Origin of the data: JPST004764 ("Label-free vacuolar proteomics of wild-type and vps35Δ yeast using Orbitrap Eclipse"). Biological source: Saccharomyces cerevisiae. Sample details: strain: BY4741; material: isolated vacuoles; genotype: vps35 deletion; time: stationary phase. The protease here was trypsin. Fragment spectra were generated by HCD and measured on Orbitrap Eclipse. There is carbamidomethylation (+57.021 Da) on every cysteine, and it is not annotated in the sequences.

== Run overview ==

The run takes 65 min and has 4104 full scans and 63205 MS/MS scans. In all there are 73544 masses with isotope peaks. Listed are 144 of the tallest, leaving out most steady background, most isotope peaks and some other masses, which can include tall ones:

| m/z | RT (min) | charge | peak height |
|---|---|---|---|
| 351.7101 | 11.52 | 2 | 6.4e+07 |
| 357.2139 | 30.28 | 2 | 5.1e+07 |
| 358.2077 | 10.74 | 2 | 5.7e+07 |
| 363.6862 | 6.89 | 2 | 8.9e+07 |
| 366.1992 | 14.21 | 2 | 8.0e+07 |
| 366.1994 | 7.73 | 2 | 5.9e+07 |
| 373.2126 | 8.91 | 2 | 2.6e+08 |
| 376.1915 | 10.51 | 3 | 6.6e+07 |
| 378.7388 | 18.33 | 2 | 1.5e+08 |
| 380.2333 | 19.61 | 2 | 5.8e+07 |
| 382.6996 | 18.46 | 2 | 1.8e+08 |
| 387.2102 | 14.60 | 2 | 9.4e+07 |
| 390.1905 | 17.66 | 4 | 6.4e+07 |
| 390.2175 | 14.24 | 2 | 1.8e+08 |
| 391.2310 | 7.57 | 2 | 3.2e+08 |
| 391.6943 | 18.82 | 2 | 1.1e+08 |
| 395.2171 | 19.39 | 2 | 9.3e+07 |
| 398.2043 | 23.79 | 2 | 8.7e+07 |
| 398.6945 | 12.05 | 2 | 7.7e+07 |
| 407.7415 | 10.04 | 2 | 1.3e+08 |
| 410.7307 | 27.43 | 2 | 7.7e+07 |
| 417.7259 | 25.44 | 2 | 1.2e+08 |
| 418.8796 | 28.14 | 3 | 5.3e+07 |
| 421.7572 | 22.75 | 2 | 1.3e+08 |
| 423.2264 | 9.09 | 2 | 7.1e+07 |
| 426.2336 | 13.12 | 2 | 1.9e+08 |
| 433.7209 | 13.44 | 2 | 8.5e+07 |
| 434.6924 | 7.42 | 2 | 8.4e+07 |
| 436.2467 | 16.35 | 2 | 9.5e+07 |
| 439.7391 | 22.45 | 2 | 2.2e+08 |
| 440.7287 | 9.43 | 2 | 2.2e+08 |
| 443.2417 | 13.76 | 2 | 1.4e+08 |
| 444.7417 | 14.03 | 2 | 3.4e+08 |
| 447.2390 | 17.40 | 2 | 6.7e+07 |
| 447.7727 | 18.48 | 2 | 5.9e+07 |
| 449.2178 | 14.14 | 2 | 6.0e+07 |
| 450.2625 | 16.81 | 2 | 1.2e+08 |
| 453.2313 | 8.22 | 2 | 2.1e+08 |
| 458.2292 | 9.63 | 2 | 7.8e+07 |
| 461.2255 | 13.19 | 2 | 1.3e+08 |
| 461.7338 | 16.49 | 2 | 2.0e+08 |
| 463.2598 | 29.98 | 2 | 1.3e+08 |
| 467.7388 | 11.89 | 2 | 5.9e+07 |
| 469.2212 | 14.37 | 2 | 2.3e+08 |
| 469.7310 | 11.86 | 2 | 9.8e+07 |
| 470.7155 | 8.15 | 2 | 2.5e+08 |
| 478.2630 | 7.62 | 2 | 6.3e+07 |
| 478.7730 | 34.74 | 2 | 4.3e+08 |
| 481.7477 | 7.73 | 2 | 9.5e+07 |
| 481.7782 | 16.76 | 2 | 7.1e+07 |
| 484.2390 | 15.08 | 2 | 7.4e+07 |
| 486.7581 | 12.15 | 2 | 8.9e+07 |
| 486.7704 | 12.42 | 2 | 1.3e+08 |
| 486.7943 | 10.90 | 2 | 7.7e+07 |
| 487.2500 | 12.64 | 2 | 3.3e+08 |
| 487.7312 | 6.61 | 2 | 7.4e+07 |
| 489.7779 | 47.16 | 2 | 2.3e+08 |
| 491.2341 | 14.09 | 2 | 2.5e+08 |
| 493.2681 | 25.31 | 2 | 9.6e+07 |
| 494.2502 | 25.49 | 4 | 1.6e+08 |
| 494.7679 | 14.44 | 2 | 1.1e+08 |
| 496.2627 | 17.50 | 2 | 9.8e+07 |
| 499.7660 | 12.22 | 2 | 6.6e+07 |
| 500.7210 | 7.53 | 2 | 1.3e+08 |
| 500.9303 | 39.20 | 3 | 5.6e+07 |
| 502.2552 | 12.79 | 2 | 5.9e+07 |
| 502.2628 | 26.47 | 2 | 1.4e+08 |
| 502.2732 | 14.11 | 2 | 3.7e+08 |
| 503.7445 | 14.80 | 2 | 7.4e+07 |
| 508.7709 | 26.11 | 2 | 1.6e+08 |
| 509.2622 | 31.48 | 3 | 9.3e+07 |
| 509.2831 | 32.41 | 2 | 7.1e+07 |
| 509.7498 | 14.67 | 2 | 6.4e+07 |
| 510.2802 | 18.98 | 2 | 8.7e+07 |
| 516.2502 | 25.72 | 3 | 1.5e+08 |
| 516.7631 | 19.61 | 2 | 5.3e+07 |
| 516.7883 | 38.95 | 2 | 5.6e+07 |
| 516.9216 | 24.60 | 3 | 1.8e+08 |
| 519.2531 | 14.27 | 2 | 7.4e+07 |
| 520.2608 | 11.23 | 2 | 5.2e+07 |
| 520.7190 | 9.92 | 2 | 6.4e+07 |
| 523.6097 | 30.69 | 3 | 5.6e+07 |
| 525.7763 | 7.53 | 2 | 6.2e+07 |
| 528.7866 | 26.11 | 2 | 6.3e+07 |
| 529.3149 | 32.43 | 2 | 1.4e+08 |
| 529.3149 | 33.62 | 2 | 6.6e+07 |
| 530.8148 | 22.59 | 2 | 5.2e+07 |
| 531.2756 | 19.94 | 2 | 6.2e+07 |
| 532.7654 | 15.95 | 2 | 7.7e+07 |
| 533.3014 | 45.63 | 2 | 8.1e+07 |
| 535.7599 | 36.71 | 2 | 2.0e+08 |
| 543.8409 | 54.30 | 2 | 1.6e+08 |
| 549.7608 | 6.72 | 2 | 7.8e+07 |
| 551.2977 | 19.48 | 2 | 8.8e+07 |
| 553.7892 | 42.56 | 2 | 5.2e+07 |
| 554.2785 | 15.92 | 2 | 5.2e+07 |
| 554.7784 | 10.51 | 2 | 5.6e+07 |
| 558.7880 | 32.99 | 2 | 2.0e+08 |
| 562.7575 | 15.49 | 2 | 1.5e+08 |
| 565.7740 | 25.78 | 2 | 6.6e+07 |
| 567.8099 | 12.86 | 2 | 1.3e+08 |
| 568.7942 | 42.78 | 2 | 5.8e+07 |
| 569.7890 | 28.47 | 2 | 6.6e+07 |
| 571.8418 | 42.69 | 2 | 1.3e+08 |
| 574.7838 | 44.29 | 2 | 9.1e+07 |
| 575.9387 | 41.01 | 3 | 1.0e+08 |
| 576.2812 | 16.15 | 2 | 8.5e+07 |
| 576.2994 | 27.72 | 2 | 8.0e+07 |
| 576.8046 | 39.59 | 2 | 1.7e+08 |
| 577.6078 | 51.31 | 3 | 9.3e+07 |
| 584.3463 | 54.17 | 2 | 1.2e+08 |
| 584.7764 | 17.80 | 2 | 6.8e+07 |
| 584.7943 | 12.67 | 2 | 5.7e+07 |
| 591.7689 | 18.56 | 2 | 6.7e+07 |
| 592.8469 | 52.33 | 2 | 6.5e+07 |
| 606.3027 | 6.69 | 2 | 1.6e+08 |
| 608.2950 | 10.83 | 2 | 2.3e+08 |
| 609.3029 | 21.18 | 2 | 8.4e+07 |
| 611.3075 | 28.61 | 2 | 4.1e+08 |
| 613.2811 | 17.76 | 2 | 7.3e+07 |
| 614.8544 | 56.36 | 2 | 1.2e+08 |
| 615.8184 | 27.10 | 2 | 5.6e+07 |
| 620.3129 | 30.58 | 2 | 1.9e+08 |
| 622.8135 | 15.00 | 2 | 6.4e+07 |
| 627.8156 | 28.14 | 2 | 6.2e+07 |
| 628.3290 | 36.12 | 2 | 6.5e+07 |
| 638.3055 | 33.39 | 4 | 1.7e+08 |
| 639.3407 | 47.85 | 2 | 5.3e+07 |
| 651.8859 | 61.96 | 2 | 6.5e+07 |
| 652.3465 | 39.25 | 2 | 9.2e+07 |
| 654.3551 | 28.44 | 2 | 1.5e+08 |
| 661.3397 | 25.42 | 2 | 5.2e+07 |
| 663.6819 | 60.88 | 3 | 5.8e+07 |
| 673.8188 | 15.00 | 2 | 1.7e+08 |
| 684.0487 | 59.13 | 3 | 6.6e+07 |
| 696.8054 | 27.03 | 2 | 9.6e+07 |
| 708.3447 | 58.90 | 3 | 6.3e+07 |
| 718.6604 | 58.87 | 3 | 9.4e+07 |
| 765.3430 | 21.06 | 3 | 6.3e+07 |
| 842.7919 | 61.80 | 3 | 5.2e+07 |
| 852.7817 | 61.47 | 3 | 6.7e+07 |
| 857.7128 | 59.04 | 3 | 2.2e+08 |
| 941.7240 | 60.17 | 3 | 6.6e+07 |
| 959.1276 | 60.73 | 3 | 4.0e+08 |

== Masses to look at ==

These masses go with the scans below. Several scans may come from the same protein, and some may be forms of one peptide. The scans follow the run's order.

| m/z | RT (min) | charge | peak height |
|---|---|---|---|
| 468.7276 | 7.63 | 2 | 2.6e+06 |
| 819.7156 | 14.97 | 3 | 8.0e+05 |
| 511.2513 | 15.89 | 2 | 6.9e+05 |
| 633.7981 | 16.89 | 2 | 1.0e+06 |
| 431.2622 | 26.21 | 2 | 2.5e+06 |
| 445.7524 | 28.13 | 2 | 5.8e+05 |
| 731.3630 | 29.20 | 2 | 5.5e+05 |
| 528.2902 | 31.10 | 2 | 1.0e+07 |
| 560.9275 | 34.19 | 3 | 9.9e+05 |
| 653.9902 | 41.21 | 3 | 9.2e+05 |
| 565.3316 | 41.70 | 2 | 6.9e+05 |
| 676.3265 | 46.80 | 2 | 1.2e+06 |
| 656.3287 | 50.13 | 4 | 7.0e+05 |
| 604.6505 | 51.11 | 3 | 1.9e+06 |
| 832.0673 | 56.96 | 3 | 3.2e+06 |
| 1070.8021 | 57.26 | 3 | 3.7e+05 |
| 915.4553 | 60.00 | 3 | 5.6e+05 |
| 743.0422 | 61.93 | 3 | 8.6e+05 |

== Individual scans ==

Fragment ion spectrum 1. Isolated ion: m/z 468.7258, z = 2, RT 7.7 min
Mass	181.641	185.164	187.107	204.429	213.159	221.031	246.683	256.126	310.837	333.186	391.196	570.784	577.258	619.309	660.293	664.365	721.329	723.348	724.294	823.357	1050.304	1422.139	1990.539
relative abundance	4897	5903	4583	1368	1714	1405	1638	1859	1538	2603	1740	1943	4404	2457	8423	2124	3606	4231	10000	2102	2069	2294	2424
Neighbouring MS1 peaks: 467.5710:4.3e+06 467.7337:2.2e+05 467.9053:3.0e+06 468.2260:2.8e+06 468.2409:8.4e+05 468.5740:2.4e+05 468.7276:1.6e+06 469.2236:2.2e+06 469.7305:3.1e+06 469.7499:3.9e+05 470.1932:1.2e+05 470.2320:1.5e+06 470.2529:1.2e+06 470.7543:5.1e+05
Identified fragments:
m/z 185.164: a2
m/z 213.159: b2
m/z 333.186: y3
m/z 577.258: y5
m/z 660.293: y6-CH4SO
m/z 724.294: y6
m/z 823.357: y7
Top hit: IVM[+15.9949]EDGTR
Reliability: 99%
Close rivals: none

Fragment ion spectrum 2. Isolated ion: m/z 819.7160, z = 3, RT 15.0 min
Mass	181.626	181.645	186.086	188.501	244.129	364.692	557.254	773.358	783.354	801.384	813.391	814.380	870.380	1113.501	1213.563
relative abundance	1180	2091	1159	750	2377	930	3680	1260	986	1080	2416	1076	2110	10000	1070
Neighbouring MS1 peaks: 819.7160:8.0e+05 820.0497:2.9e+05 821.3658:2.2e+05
Identified fragments: nothing assigned
Top hit: none found

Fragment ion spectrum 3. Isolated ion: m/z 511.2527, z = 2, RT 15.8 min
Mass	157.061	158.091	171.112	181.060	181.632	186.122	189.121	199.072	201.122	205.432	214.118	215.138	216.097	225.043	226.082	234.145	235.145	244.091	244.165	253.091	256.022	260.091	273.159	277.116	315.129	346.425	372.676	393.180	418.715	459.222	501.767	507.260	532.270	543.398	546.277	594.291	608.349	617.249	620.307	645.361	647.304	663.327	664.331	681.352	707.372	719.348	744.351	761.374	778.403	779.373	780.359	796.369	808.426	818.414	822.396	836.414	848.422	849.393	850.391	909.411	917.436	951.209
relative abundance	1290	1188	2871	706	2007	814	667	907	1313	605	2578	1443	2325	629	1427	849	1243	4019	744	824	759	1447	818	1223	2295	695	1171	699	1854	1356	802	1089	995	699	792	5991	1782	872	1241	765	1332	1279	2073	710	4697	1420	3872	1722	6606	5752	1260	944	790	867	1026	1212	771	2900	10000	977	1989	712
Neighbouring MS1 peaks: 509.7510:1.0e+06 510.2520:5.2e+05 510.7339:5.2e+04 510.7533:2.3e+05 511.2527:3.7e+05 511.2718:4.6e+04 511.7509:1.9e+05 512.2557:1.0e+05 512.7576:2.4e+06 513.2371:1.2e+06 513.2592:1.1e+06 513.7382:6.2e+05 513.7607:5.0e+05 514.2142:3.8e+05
Identified fragments:
m/z 216.097: a2
m/z 226.082: b2-H2O
m/z 234.145: y2
m/z 244.091: b2
m/z 315.129: b3
m/z 507.260: y4
m/z 594.291: y5
m/z 707.372: y6
m/z 761.374: y7-NH3
m/z 778.403: y7
Top hit: NEAISCLSK
Reliability: 99%
Close rivals: none

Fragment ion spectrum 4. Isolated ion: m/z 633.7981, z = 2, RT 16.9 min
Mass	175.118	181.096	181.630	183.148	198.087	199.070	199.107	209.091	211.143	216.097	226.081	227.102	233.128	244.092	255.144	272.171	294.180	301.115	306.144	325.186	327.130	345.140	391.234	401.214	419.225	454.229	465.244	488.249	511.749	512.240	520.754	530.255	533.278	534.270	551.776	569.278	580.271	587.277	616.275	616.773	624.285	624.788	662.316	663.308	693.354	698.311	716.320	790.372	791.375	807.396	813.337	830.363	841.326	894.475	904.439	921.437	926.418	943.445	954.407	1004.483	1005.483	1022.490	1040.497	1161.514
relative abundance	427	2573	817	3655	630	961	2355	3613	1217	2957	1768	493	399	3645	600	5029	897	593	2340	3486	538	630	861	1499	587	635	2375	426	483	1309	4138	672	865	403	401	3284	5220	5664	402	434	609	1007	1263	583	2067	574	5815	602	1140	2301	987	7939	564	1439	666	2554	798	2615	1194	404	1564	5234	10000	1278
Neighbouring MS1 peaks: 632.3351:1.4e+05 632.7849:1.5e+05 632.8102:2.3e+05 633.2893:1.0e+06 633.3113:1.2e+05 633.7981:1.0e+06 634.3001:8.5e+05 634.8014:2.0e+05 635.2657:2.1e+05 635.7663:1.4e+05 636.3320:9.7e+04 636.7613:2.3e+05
Identified fragments:
m/z 175.118: y1
m/z 183.148: PL-CO internal
m/z 199.107: a2
m/z 209.091: b2-H2O
m/z 211.143: PL internal
m/z 216.097: NE-CO internal
m/z 226.081: NE-H2O internal
m/z 227.102: b2
m/z 244.092: NE internal
m/z 255.144: y2-NH3
m/z 272.171: y2
m/z 301.115: NEG internal
m/z 306.144: b3-H2O
m/z 325.186: PLN internal
m/z 401.214: y3
m/z 419.225: b4-H2O
m/z 454.229: PLNE internal
m/z 511.749: y9-H2O++
m/z 512.240: y4-H2O
m/z 520.754: y9++
m/z 530.255: y4
m/z 569.278: y10++
m/z 587.277: y5
m/z 624.788: prec-H2O++
m/z 662.316: b6-H2O
m/z 698.311: y6-H2O
m/z 716.320: y6
m/z 813.337: y7-NH3
m/z 830.363: y7
m/z 926.418: y8-NH3
m/z 943.445: y8
m/z 1022.490: y9-H2O
m/z 1040.497: y9
Top hit: EPPLNEGEEPR
Reliability: 99%
Close rivals: none

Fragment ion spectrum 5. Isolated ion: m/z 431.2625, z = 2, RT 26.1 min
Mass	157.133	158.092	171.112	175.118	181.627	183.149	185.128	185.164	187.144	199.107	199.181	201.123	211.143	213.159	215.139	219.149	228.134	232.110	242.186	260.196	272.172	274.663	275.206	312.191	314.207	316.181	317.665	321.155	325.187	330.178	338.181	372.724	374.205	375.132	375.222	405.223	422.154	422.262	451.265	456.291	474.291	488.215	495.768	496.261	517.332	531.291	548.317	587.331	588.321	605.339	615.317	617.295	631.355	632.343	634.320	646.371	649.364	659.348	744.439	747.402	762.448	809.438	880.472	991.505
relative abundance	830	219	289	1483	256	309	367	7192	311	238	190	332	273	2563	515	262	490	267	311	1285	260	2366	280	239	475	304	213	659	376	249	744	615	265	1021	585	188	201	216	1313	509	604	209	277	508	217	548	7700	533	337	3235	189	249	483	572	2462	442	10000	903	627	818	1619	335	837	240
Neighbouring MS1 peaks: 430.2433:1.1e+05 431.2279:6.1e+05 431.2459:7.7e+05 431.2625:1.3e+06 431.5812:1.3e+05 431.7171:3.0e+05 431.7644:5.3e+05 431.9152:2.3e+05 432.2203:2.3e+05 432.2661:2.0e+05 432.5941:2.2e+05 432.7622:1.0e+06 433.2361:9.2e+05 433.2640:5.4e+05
Identified fragments:
m/z 158.092: y1-NH3
m/z 171.112: TP-CO internal
m/z 175.118: y1
m/z 183.149: PL-CO internal
m/z 185.164: a2
m/z 187.144: IT-CO internal
m/z 199.107: TP internal
m/z 211.143: PL internal
m/z 213.159: b2
m/z 215.139: IT internal
m/z 274.663: y4++
m/z 312.191: ITP internal
m/z 314.207: b3
m/z 316.181: y5-H2O++
m/z 321.155: y2-NH3
m/z 325.187: y5++
m/z 338.181: y2
m/z 372.724: y6-H2O++
m/z 374.205: PLY internal
m/z 422.262: prec-H2O++
m/z 451.265: y3
m/z 531.291: y4-NH3
m/z 548.317: y4
m/z 631.355: y5-H2O
m/z 632.343: y5-NH3
m/z 649.364: y5
m/z 744.439: y6-H2O
m/z 762.448: y6
Top hit: VITPLYR
Reliability: 99%
Close rivals: none

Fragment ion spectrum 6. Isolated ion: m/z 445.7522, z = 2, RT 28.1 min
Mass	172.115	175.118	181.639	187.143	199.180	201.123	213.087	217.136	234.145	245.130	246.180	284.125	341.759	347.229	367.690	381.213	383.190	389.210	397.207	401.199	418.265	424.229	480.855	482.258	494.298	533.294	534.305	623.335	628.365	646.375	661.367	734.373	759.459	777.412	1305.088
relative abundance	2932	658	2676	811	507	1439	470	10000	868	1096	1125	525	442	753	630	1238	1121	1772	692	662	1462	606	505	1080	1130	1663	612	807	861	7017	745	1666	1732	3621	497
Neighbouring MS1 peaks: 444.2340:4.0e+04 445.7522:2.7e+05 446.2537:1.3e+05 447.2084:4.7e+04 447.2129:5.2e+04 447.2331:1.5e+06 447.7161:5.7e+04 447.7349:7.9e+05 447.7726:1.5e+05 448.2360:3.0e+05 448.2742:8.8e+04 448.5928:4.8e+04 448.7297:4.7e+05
Identified fragments:
m/z 201.123: y4-NH3++
m/z 217.136: a2
m/z 245.130: b2
m/z 246.180: y2
m/z 347.229: y3
m/z 401.199: LDAT internal
m/z 418.265: y4
m/z 533.294: y5
m/z 628.365: y6-H2O
m/z 646.375: y6
m/z 759.459: y7
Top hit: MILDATVK
Reliability: 99%
Close rivals: none

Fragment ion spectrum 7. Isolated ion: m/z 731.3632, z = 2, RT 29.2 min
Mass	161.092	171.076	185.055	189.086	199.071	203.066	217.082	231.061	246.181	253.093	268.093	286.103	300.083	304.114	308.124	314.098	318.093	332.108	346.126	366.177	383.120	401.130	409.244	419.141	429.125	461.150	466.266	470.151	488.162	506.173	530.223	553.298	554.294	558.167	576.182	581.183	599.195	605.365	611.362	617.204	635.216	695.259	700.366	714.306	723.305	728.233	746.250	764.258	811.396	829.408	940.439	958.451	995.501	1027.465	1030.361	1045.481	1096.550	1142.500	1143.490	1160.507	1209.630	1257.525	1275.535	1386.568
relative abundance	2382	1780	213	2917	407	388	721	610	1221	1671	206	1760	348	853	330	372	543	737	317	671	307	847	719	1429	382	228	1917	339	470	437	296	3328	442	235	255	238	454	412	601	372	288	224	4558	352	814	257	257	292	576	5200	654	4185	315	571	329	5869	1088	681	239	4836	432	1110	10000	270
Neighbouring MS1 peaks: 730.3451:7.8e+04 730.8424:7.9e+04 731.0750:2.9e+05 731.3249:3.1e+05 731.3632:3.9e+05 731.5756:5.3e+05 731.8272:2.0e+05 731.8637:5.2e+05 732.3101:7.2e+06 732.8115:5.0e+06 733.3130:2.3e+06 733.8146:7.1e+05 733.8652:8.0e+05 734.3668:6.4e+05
Identified fragments:
m/z 253.093: b2
m/z 366.177: b3
m/z 605.365: y5
m/z 995.501: y9
m/z 1096.550: y10
m/z 1209.630: y11
Top hit: DHITSDSTPLTFK
Reliability: 85%
Close rivals: other, 15%
Probably mixed in: STDDSEEFSGYVK [z=2] - b2 189.086, y2 246.181, b3 304.114, y3 409.244, b4 419.141, y4 466.266, b5 506.173, y5 553.298, b6 635.216, y6 700.366, b7 764.258, y7 829.408, y8 958.451, y9 1045.481, y10 1160.507, y11 1275.535

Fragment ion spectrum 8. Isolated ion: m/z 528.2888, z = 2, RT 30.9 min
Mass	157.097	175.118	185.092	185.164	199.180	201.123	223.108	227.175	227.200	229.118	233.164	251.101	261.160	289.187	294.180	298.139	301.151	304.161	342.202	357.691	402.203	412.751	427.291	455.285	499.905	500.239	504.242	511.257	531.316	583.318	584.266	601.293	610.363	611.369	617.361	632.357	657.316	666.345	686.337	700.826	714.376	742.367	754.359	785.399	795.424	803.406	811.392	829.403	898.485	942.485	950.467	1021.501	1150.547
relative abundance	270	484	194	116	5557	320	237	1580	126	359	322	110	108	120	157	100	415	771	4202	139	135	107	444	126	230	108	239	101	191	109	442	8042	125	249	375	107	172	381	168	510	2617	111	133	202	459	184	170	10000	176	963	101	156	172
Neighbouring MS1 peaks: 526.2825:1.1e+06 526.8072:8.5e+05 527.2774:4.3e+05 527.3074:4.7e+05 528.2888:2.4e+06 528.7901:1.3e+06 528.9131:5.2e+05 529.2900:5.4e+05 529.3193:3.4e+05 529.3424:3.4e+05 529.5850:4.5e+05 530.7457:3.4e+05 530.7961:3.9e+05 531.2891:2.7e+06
Identified fragments:
m/z 175.118: y1
m/z 199.180: a2
m/z 201.123: ID-CO internal
m/z 227.175: b2
m/z 229.118: ID internal
m/z 298.139: PAE internal
m/z 301.151: y5++
m/z 304.161: y2
m/z 342.202: b3
m/z 357.691: y6++
m/z 427.291: a4
m/z 455.285: b4
m/z 504.242: y4
m/z 584.266: y5-NH3
m/z 601.293: y5
m/z 714.376: y6
m/z 811.392: y7-H2O
m/z 829.403: y7
m/z 942.485: y8
Top hit: LIDLPAEER
Reliability: 99%
Close rivals: none

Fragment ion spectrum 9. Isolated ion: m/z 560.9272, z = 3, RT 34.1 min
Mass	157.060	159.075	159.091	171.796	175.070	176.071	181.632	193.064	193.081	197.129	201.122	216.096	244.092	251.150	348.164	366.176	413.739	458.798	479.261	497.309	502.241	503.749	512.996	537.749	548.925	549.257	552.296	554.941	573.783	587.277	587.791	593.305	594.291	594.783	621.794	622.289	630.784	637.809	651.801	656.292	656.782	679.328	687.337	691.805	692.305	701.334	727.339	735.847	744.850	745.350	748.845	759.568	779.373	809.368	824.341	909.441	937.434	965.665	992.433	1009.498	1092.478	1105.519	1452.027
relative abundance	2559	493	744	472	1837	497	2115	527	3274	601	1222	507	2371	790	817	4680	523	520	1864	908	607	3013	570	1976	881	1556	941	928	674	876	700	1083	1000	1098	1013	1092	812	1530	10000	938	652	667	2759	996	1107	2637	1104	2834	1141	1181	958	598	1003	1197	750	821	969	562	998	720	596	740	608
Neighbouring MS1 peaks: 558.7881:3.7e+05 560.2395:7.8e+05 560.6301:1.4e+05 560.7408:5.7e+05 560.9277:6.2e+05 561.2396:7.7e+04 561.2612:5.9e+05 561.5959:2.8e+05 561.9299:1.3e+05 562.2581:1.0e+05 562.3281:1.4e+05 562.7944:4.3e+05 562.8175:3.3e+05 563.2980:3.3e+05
Identified fragments:
m/z 159.075: TG internal
m/z 159.091: immonium W
m/z 175.070: y2-H2O
m/z 176.071: y2-H2O isotope
m/z 193.081: y2
m/z 201.122: a2
m/z 251.150: IH internal
m/z 348.164: b3-H2O
m/z 366.176: b3
m/z 479.261: b4
m/z 537.749: b9++
m/z 593.305: b5
m/z 594.783: b11++
m/z 651.801: b12++
m/z 701.334: b13++
m/z 735.847: b14-H2O++
m/z 744.850: b14++
m/z 745.350: b14++ isotope
m/z 779.373: b6
m/z 937.434: b8
Top hit: DIHINWTGHGGNVSSS
Reliability: 99%
Close rivals: none

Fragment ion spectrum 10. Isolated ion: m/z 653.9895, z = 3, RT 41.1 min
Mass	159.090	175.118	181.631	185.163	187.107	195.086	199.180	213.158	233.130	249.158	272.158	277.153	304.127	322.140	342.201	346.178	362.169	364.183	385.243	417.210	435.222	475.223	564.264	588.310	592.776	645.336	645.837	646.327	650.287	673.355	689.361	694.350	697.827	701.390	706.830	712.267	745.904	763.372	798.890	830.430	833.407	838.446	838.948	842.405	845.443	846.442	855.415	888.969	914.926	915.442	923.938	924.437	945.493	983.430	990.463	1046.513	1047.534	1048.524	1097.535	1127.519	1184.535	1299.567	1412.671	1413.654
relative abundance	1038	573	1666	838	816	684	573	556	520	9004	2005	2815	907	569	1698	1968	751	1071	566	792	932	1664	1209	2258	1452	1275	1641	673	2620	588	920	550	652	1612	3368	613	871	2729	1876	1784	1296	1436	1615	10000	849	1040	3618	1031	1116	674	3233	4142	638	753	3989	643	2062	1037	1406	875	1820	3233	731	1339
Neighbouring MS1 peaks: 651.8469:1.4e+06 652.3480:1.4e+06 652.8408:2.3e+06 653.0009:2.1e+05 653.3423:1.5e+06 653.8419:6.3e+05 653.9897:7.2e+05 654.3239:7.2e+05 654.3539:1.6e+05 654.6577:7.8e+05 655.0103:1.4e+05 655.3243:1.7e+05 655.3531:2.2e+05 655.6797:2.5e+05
Identified fragments:
m/z 175.118: y1
m/z 195.086: GH internal
m/z 249.158: a2
m/z 272.158: SAL internal
m/z 277.153: b2
m/z 304.127: YSA-H2O internal
m/z 322.140: YSA internal
m/z 342.201: LID internal
m/z 346.178: y3
m/z 364.183: b3
m/z 385.243: SALI internal
m/z 417.210: b4-H2O
m/z 435.222: b4
m/z 475.223: y4
m/z 564.264: y9++
m/z 588.310: y5
m/z 592.776: y10++
m/z 650.287: y11++
m/z 697.827: y12-H2O++
m/z 701.390: y6
m/z 706.830: y12++
m/z 763.372: y13++
m/z 798.890: y14++
m/z 830.430: y7
m/z 833.407: y15-H2O++
m/z 842.405: y15++
m/z 914.926: y16-H2O++
m/z 923.938: y16++
m/z 924.437: y16++ isotope
m/z 990.463: y8
m/z 1127.519: y9
m/z 1184.535: y10
m/z 1299.567: y11
Top hit: IYSALIDGHCEILENGR
Reliability: 99%
Close rivals: none

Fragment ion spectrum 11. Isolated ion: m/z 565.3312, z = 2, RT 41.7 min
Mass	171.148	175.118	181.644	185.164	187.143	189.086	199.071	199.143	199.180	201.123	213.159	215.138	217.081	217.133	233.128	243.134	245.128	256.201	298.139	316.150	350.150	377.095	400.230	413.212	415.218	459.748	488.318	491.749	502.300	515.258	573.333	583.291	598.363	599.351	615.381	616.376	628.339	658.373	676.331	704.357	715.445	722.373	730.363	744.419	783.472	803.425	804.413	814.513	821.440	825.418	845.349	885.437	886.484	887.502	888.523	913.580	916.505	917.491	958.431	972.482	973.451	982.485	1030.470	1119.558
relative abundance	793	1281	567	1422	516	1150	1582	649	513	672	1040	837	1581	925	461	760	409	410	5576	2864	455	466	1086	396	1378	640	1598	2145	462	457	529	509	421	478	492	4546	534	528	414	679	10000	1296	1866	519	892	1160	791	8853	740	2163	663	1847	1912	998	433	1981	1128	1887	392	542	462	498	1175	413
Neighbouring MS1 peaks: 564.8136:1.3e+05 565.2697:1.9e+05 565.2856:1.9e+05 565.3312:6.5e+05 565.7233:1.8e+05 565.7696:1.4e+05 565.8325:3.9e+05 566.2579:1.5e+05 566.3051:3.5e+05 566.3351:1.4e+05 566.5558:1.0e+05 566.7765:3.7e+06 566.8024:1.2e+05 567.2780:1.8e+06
Identified fragments:
m/z 171.148: VV-CO internal
m/z 175.118: y1
m/z 189.086: a2
m/z 199.071: b2-H2O
m/z 199.143: VV internal
m/z 201.123: TV internal
m/z 217.081: b2
m/z 298.139: b3-H2O
m/z 316.150: b3
m/z 415.218: b4
m/z 488.318: y4
m/z 598.363: y5-H2O
m/z 599.351: y5-NH3
m/z 616.376: y5
m/z 715.445: y6
m/z 814.513: y7
m/z 913.580: y8
Top hit: DTVVVQSLIR
Reliability: 99%
Close rivals: none

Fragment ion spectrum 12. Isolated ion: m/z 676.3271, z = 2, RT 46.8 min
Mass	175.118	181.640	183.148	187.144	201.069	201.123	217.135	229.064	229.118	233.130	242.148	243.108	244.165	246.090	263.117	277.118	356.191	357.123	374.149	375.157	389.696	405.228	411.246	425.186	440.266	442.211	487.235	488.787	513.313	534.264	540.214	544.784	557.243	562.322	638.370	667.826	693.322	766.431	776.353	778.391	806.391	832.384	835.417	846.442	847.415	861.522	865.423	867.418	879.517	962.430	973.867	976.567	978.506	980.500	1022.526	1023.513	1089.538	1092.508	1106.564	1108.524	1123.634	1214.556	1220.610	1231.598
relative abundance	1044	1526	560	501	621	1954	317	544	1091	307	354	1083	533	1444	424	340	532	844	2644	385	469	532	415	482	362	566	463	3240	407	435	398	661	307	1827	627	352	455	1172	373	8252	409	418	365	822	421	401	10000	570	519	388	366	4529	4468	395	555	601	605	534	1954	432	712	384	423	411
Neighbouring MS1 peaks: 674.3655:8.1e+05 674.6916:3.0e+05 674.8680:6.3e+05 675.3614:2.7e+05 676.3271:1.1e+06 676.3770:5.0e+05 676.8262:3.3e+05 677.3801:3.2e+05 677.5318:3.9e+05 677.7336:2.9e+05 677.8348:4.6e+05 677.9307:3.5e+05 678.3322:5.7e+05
Identified fragments:
m/z 175.118: y1
m/z 201.123: LS internal
m/z 229.064: b2-NH3
m/z 242.148: QL internal
m/z 243.108: NQ internal
m/z 246.090: b2
m/z 277.118: FE internal
m/z 356.191: NQL internal
m/z 357.123: b3-NH3
m/z 374.149: b3
m/z 389.696: y6++
m/z 405.228: y3
m/z 487.235: b4
m/z 534.264: y4
m/z 544.784: y9-H2O++
m/z 557.243: b5-NH3
m/z 778.391: y6
m/z 847.415: y7-H2O
m/z 865.423: y7
m/z 978.506: y8
m/z 1089.538: y9-NH3
m/z 1106.564: y9
m/z 1220.610: y10
Top hit: MNQLSPFEMVR
Reliability: 99%
Close rivals: none

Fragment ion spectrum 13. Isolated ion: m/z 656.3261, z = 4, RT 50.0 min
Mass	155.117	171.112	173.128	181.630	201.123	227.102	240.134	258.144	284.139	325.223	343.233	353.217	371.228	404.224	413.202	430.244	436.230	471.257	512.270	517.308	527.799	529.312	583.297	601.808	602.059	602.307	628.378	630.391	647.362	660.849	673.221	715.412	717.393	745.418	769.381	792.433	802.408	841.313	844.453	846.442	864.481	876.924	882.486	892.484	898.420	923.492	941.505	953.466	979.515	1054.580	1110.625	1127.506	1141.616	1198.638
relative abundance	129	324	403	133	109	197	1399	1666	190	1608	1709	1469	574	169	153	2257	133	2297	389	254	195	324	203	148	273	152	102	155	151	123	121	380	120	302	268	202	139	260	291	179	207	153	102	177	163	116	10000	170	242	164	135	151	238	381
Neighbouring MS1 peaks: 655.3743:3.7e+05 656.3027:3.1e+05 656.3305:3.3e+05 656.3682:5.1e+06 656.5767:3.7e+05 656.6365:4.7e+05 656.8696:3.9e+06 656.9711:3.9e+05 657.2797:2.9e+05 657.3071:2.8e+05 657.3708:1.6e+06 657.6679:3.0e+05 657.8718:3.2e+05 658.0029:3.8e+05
Identified fragments:
m/z 601.808: y22++++
m/z 602.059: y22++++ isotope
m/z 602.307: y22++++ 2nd isotope
m/z 876.924: y16++
m/z 953.466: y9
Top hit: MSPEQALLSLHADYIGGDTANYKK
Reliability: 60%
Close rivals: other, 40%
Probably mixed in: LGSIPESVVPWK [z=2] - b2 171.112, b3 258.144, b4 371.228, y3 430.244, y4 529.312, y5 628.378, y6 715.412, y7 844.453, y8 941.505

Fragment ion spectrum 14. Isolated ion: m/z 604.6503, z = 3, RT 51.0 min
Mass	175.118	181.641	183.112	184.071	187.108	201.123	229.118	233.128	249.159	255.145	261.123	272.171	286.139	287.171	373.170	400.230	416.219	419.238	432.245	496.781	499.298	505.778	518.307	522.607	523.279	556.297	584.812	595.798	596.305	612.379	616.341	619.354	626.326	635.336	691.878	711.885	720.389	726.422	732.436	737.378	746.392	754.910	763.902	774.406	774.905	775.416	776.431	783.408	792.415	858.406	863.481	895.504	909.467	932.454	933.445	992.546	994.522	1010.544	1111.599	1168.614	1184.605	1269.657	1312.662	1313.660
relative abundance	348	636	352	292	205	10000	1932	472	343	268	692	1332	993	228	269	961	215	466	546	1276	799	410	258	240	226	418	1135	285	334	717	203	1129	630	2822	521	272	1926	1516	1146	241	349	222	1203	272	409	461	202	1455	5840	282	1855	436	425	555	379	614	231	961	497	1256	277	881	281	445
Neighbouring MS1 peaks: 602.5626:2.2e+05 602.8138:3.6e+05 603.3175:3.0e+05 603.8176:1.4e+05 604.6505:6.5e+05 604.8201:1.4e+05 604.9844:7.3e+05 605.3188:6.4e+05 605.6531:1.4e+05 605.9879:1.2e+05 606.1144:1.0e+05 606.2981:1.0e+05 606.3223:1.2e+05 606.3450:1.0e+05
Identified fragments:
m/z 175.118: y1
m/z 201.123: a2
m/z 229.118: b2
m/z 255.145: y2-NH3
m/z 272.171: y2
m/z 286.139: b3
m/z 373.170: b4
m/z 400.230: y3
m/z 432.245: y7++
m/z 499.298: y4
m/z 505.778: y8++
m/z 556.297: y9++
m/z 584.812: y10++
m/z 612.379: y5
m/z 635.336: y11++
m/z 691.878: y12++
m/z 720.389: y13++
m/z 726.422: y6
m/z 763.902: y14++
m/z 783.408: y15-H2O++
m/z 792.415: y15++
m/z 863.481: y7
m/z 1010.544: y8
m/z 1111.599: y9
m/z 1168.614: y10
m/z 1269.657: y11
Top hit: DLGSGLTGTFHNLVQPR
Reliability: 99%
Close rivals: none
Probably mixed in: DTPYITVPFR [z=2] - y3 419.238, y4 518.307, y5 619.354, y6 732.436, y7 895.504, y8 992.546

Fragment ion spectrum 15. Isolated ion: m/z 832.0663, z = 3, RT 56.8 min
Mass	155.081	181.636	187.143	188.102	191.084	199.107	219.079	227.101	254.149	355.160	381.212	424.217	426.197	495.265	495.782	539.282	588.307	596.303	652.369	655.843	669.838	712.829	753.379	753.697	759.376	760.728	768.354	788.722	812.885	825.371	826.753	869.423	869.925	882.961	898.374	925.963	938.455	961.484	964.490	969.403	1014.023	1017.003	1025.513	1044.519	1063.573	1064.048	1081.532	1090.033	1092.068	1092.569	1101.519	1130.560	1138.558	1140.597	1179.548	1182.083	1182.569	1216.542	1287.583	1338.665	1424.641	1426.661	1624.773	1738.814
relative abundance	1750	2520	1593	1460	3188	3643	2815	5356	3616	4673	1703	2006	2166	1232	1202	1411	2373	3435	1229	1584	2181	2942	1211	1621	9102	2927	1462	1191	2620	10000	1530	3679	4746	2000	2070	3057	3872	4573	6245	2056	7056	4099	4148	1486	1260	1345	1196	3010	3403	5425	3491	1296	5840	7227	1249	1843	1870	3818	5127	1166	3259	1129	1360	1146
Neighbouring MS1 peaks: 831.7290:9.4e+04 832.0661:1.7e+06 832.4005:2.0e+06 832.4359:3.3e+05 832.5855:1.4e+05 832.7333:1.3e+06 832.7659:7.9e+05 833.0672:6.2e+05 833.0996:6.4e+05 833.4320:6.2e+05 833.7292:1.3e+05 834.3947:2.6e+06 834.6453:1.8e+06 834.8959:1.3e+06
Identified fragments:
m/z 191.084: a2
m/z 199.107: PE-CO internal
m/z 219.079: b2
m/z 227.101: PE internal
m/z 355.160: PEQ internal
m/z 424.217: y3
m/z 426.197: PEQA internal
m/z 539.282: PEQAL internal
m/z 596.303: y5
m/z 652.369: PEQALL internal
m/z 712.829: y13++
m/z 759.376: y21+++
m/z 768.354: y7
m/z 812.885: y15++
m/z 825.371: y8
m/z 869.423: y16++
m/z 869.925: y16++ isotope
m/z 925.963: y17++
m/z 938.455: y9
m/z 961.484: y18++
m/z 1017.003: y19-NH3++
m/z 1025.513: y19++
m/z 1090.033: y20++
m/z 1101.519: y10
m/z 1138.558: y21++
m/z 1182.083: y22++
m/z 1216.542: y11
m/z 1287.583: y12
m/z 1424.641: y13
Top hit: MSPEQALLSLHADYIGGDTANYK
Reliability: 99%
Close rivals: none

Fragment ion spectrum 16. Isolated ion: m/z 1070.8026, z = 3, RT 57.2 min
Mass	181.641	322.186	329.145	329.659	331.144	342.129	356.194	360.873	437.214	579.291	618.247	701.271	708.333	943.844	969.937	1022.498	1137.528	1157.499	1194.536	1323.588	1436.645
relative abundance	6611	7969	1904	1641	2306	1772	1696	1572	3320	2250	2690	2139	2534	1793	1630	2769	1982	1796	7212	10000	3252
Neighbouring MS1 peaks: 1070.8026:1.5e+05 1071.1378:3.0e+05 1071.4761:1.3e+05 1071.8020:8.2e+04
Identified fragments:
m/z 322.186: y2
m/z 329.145: QEA internal
m/z 331.144: b3
m/z 342.129: PED internal
m/z 356.194: LNQ internal
m/z 437.214: y3
m/z 579.291: y5
m/z 618.247: b6
m/z 708.333: y6
m/z 1022.498: y9
m/z 1137.528: y10
m/z 1194.536: y11
m/z 1323.588: y12
m/z 1436.645: y13
Top hit: AMQEASPEDTEETLNQIEGDNSLEAADFR
Reliability: 90%
Close rivals: none

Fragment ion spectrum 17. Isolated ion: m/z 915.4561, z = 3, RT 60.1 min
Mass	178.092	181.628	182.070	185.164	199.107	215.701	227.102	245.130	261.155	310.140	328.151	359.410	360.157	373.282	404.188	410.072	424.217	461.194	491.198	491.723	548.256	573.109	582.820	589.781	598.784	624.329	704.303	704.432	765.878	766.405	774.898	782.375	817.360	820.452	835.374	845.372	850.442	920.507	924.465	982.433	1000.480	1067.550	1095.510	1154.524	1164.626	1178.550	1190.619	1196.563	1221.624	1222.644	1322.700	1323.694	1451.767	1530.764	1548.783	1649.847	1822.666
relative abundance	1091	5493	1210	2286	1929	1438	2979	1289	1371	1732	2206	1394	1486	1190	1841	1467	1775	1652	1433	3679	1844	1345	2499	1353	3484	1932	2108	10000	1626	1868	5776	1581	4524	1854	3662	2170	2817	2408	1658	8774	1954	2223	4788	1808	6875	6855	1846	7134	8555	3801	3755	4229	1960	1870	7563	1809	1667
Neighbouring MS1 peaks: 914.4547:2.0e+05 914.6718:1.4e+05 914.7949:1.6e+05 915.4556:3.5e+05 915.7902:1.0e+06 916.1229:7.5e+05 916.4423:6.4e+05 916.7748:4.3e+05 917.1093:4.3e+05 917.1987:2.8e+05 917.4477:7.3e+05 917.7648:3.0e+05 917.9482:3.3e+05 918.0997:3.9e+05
Identified fragments:
m/z 199.107: TP internal
m/z 227.102: PE internal
m/z 245.130: PF internal
m/z 310.140: TPE-H2O internal
m/z 328.151: TPE internal
m/z 360.157: DPF internal
m/z 373.282: y3
m/z 461.194: b4
m/z 491.198: HEHS internal
m/z 491.723: b9++
m/z 548.256: b10++
m/z 582.820: y10++
m/z 589.781: b11-H2O++
m/z 598.784: b11++
m/z 704.432: y6
m/z 774.898: y14++
m/z 817.360: b8-H2O
m/z 835.374: b8
m/z 920.507: y8
m/z 982.433: b9
m/z 1095.510: b10
m/z 1164.626: y10
m/z 1178.550: b11-H2O
m/z 1196.563: b11
m/z 1322.700: y12
m/z 1323.694: y12 isotope
m/z 1451.767: y13
m/z 1530.764: y14-H2O
m/z 1548.783: y14
m/z 1649.847: y15
Top hit: GHEHSSSIFITPETGPFTDPFSLIK
Reliability: 90%
Close rivals: none

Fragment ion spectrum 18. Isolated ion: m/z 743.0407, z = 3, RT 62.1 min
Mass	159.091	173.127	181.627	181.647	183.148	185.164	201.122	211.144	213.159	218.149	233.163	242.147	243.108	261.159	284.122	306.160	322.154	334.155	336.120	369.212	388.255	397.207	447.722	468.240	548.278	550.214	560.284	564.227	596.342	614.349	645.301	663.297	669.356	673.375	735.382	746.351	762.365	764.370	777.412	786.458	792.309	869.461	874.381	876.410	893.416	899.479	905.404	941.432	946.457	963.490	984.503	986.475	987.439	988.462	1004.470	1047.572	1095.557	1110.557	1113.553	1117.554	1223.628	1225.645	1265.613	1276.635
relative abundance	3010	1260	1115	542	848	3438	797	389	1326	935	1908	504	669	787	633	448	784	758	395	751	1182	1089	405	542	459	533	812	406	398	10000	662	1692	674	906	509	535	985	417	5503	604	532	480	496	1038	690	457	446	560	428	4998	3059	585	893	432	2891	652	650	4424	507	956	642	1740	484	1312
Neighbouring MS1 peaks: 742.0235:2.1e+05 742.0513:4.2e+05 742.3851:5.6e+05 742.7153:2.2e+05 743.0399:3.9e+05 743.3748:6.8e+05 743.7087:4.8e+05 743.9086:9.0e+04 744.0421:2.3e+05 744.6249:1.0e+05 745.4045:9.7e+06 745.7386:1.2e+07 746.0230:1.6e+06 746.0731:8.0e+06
Identified fragments:
m/z 159.091: immonium W
m/z 185.164: a2
m/z 201.122: y2-NH3
m/z 213.159: b2
m/z 218.149: y2
m/z 233.163: LF-CO internal
m/z 242.147: QL internal
m/z 243.108: NQ internal
m/z 261.159: LF internal
m/z 284.122: PEG internal
m/z 306.160: FW-CO internal
m/z 334.155: FW internal
m/z 336.120: GYD internal
m/z 388.255: y4
m/z 397.207: PEGI internal
m/z 548.278: b5
m/z 596.342: y6-H2O
m/z 614.349: y6
m/z 663.297: b6
m/z 762.365: b7
m/z 777.412: y7
m/z 876.410: b8
m/z 946.457: y8-NH3
m/z 963.490: y8
m/z 987.439: b9-NH3
m/z 1004.470: b9
m/z 1110.557: y9
m/z 1117.554: b10
m/z 1223.628: y10
Top hit: VIGYDDVNQLFWYPEGIAK
Reliability: 99%
Close rivals: none

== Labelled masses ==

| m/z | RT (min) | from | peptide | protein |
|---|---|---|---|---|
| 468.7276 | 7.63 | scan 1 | IVM[+15.9949]EDGTR | GSC2 |
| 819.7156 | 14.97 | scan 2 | no label | - |
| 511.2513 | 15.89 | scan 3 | NEAISCLSK | POL5 |
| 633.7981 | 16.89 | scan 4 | EPPLNEGEEPR | GSC2 |
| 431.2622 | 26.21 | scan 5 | VITPLYR | GSC2 |
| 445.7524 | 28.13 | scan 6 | MILDATVK | MYO2 |
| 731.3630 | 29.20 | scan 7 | DHITSDSTPLTFK | NUP159 |
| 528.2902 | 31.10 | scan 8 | LIDLPAEER | GSC2 |
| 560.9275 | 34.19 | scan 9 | DIHINWTGHGGNVSSS | GND1 |
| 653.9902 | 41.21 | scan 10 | IYSALIDGHCEILENGR | GSC2 |
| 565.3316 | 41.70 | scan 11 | DTVVVQSLIR | MYO2 |
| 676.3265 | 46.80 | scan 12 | MNQLSPFEMVR | GSC2 |
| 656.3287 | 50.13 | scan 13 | MSPEQALLSLHADYIGGDTANYKK (uncertain) | GSC2, if the peptide is right |
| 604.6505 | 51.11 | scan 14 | DLGSGLTGTFHNLVQPR | GSC2 |
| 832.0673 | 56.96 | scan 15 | MSPEQALLSLHADYIGGDTANYK | GSC2 |
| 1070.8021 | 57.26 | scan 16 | AMQEASPEDTEETLNQIEGDNSLEAADFR | GSC2 |
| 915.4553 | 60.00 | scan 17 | GHEHSSSIFITPETGPFTDPFSLIK | MYO2 |
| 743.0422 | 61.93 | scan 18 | VIGYDDVNQLFWYPEGIAK | GSC2 |

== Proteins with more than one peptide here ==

- Scans 1, 4, 5, 8, 10, 12, 14, 15, 16 and 18: 10 peptides of 1,3-beta-glucan synthase component GSC2 (GSC2, P40989). These scans cover residues 219-241, 279-307, 312-322, 376-382, 406-441, 1055-1082 and 1847-1863 of its 1895 residues. Scan 13 may belong here too.
- Scans 6, 11 and 17: 3 peptides of Myosin-2 (MYO2, P19524). These scans cover residues 747-754, 906-915 and 1514-1538 of its 1574 residues.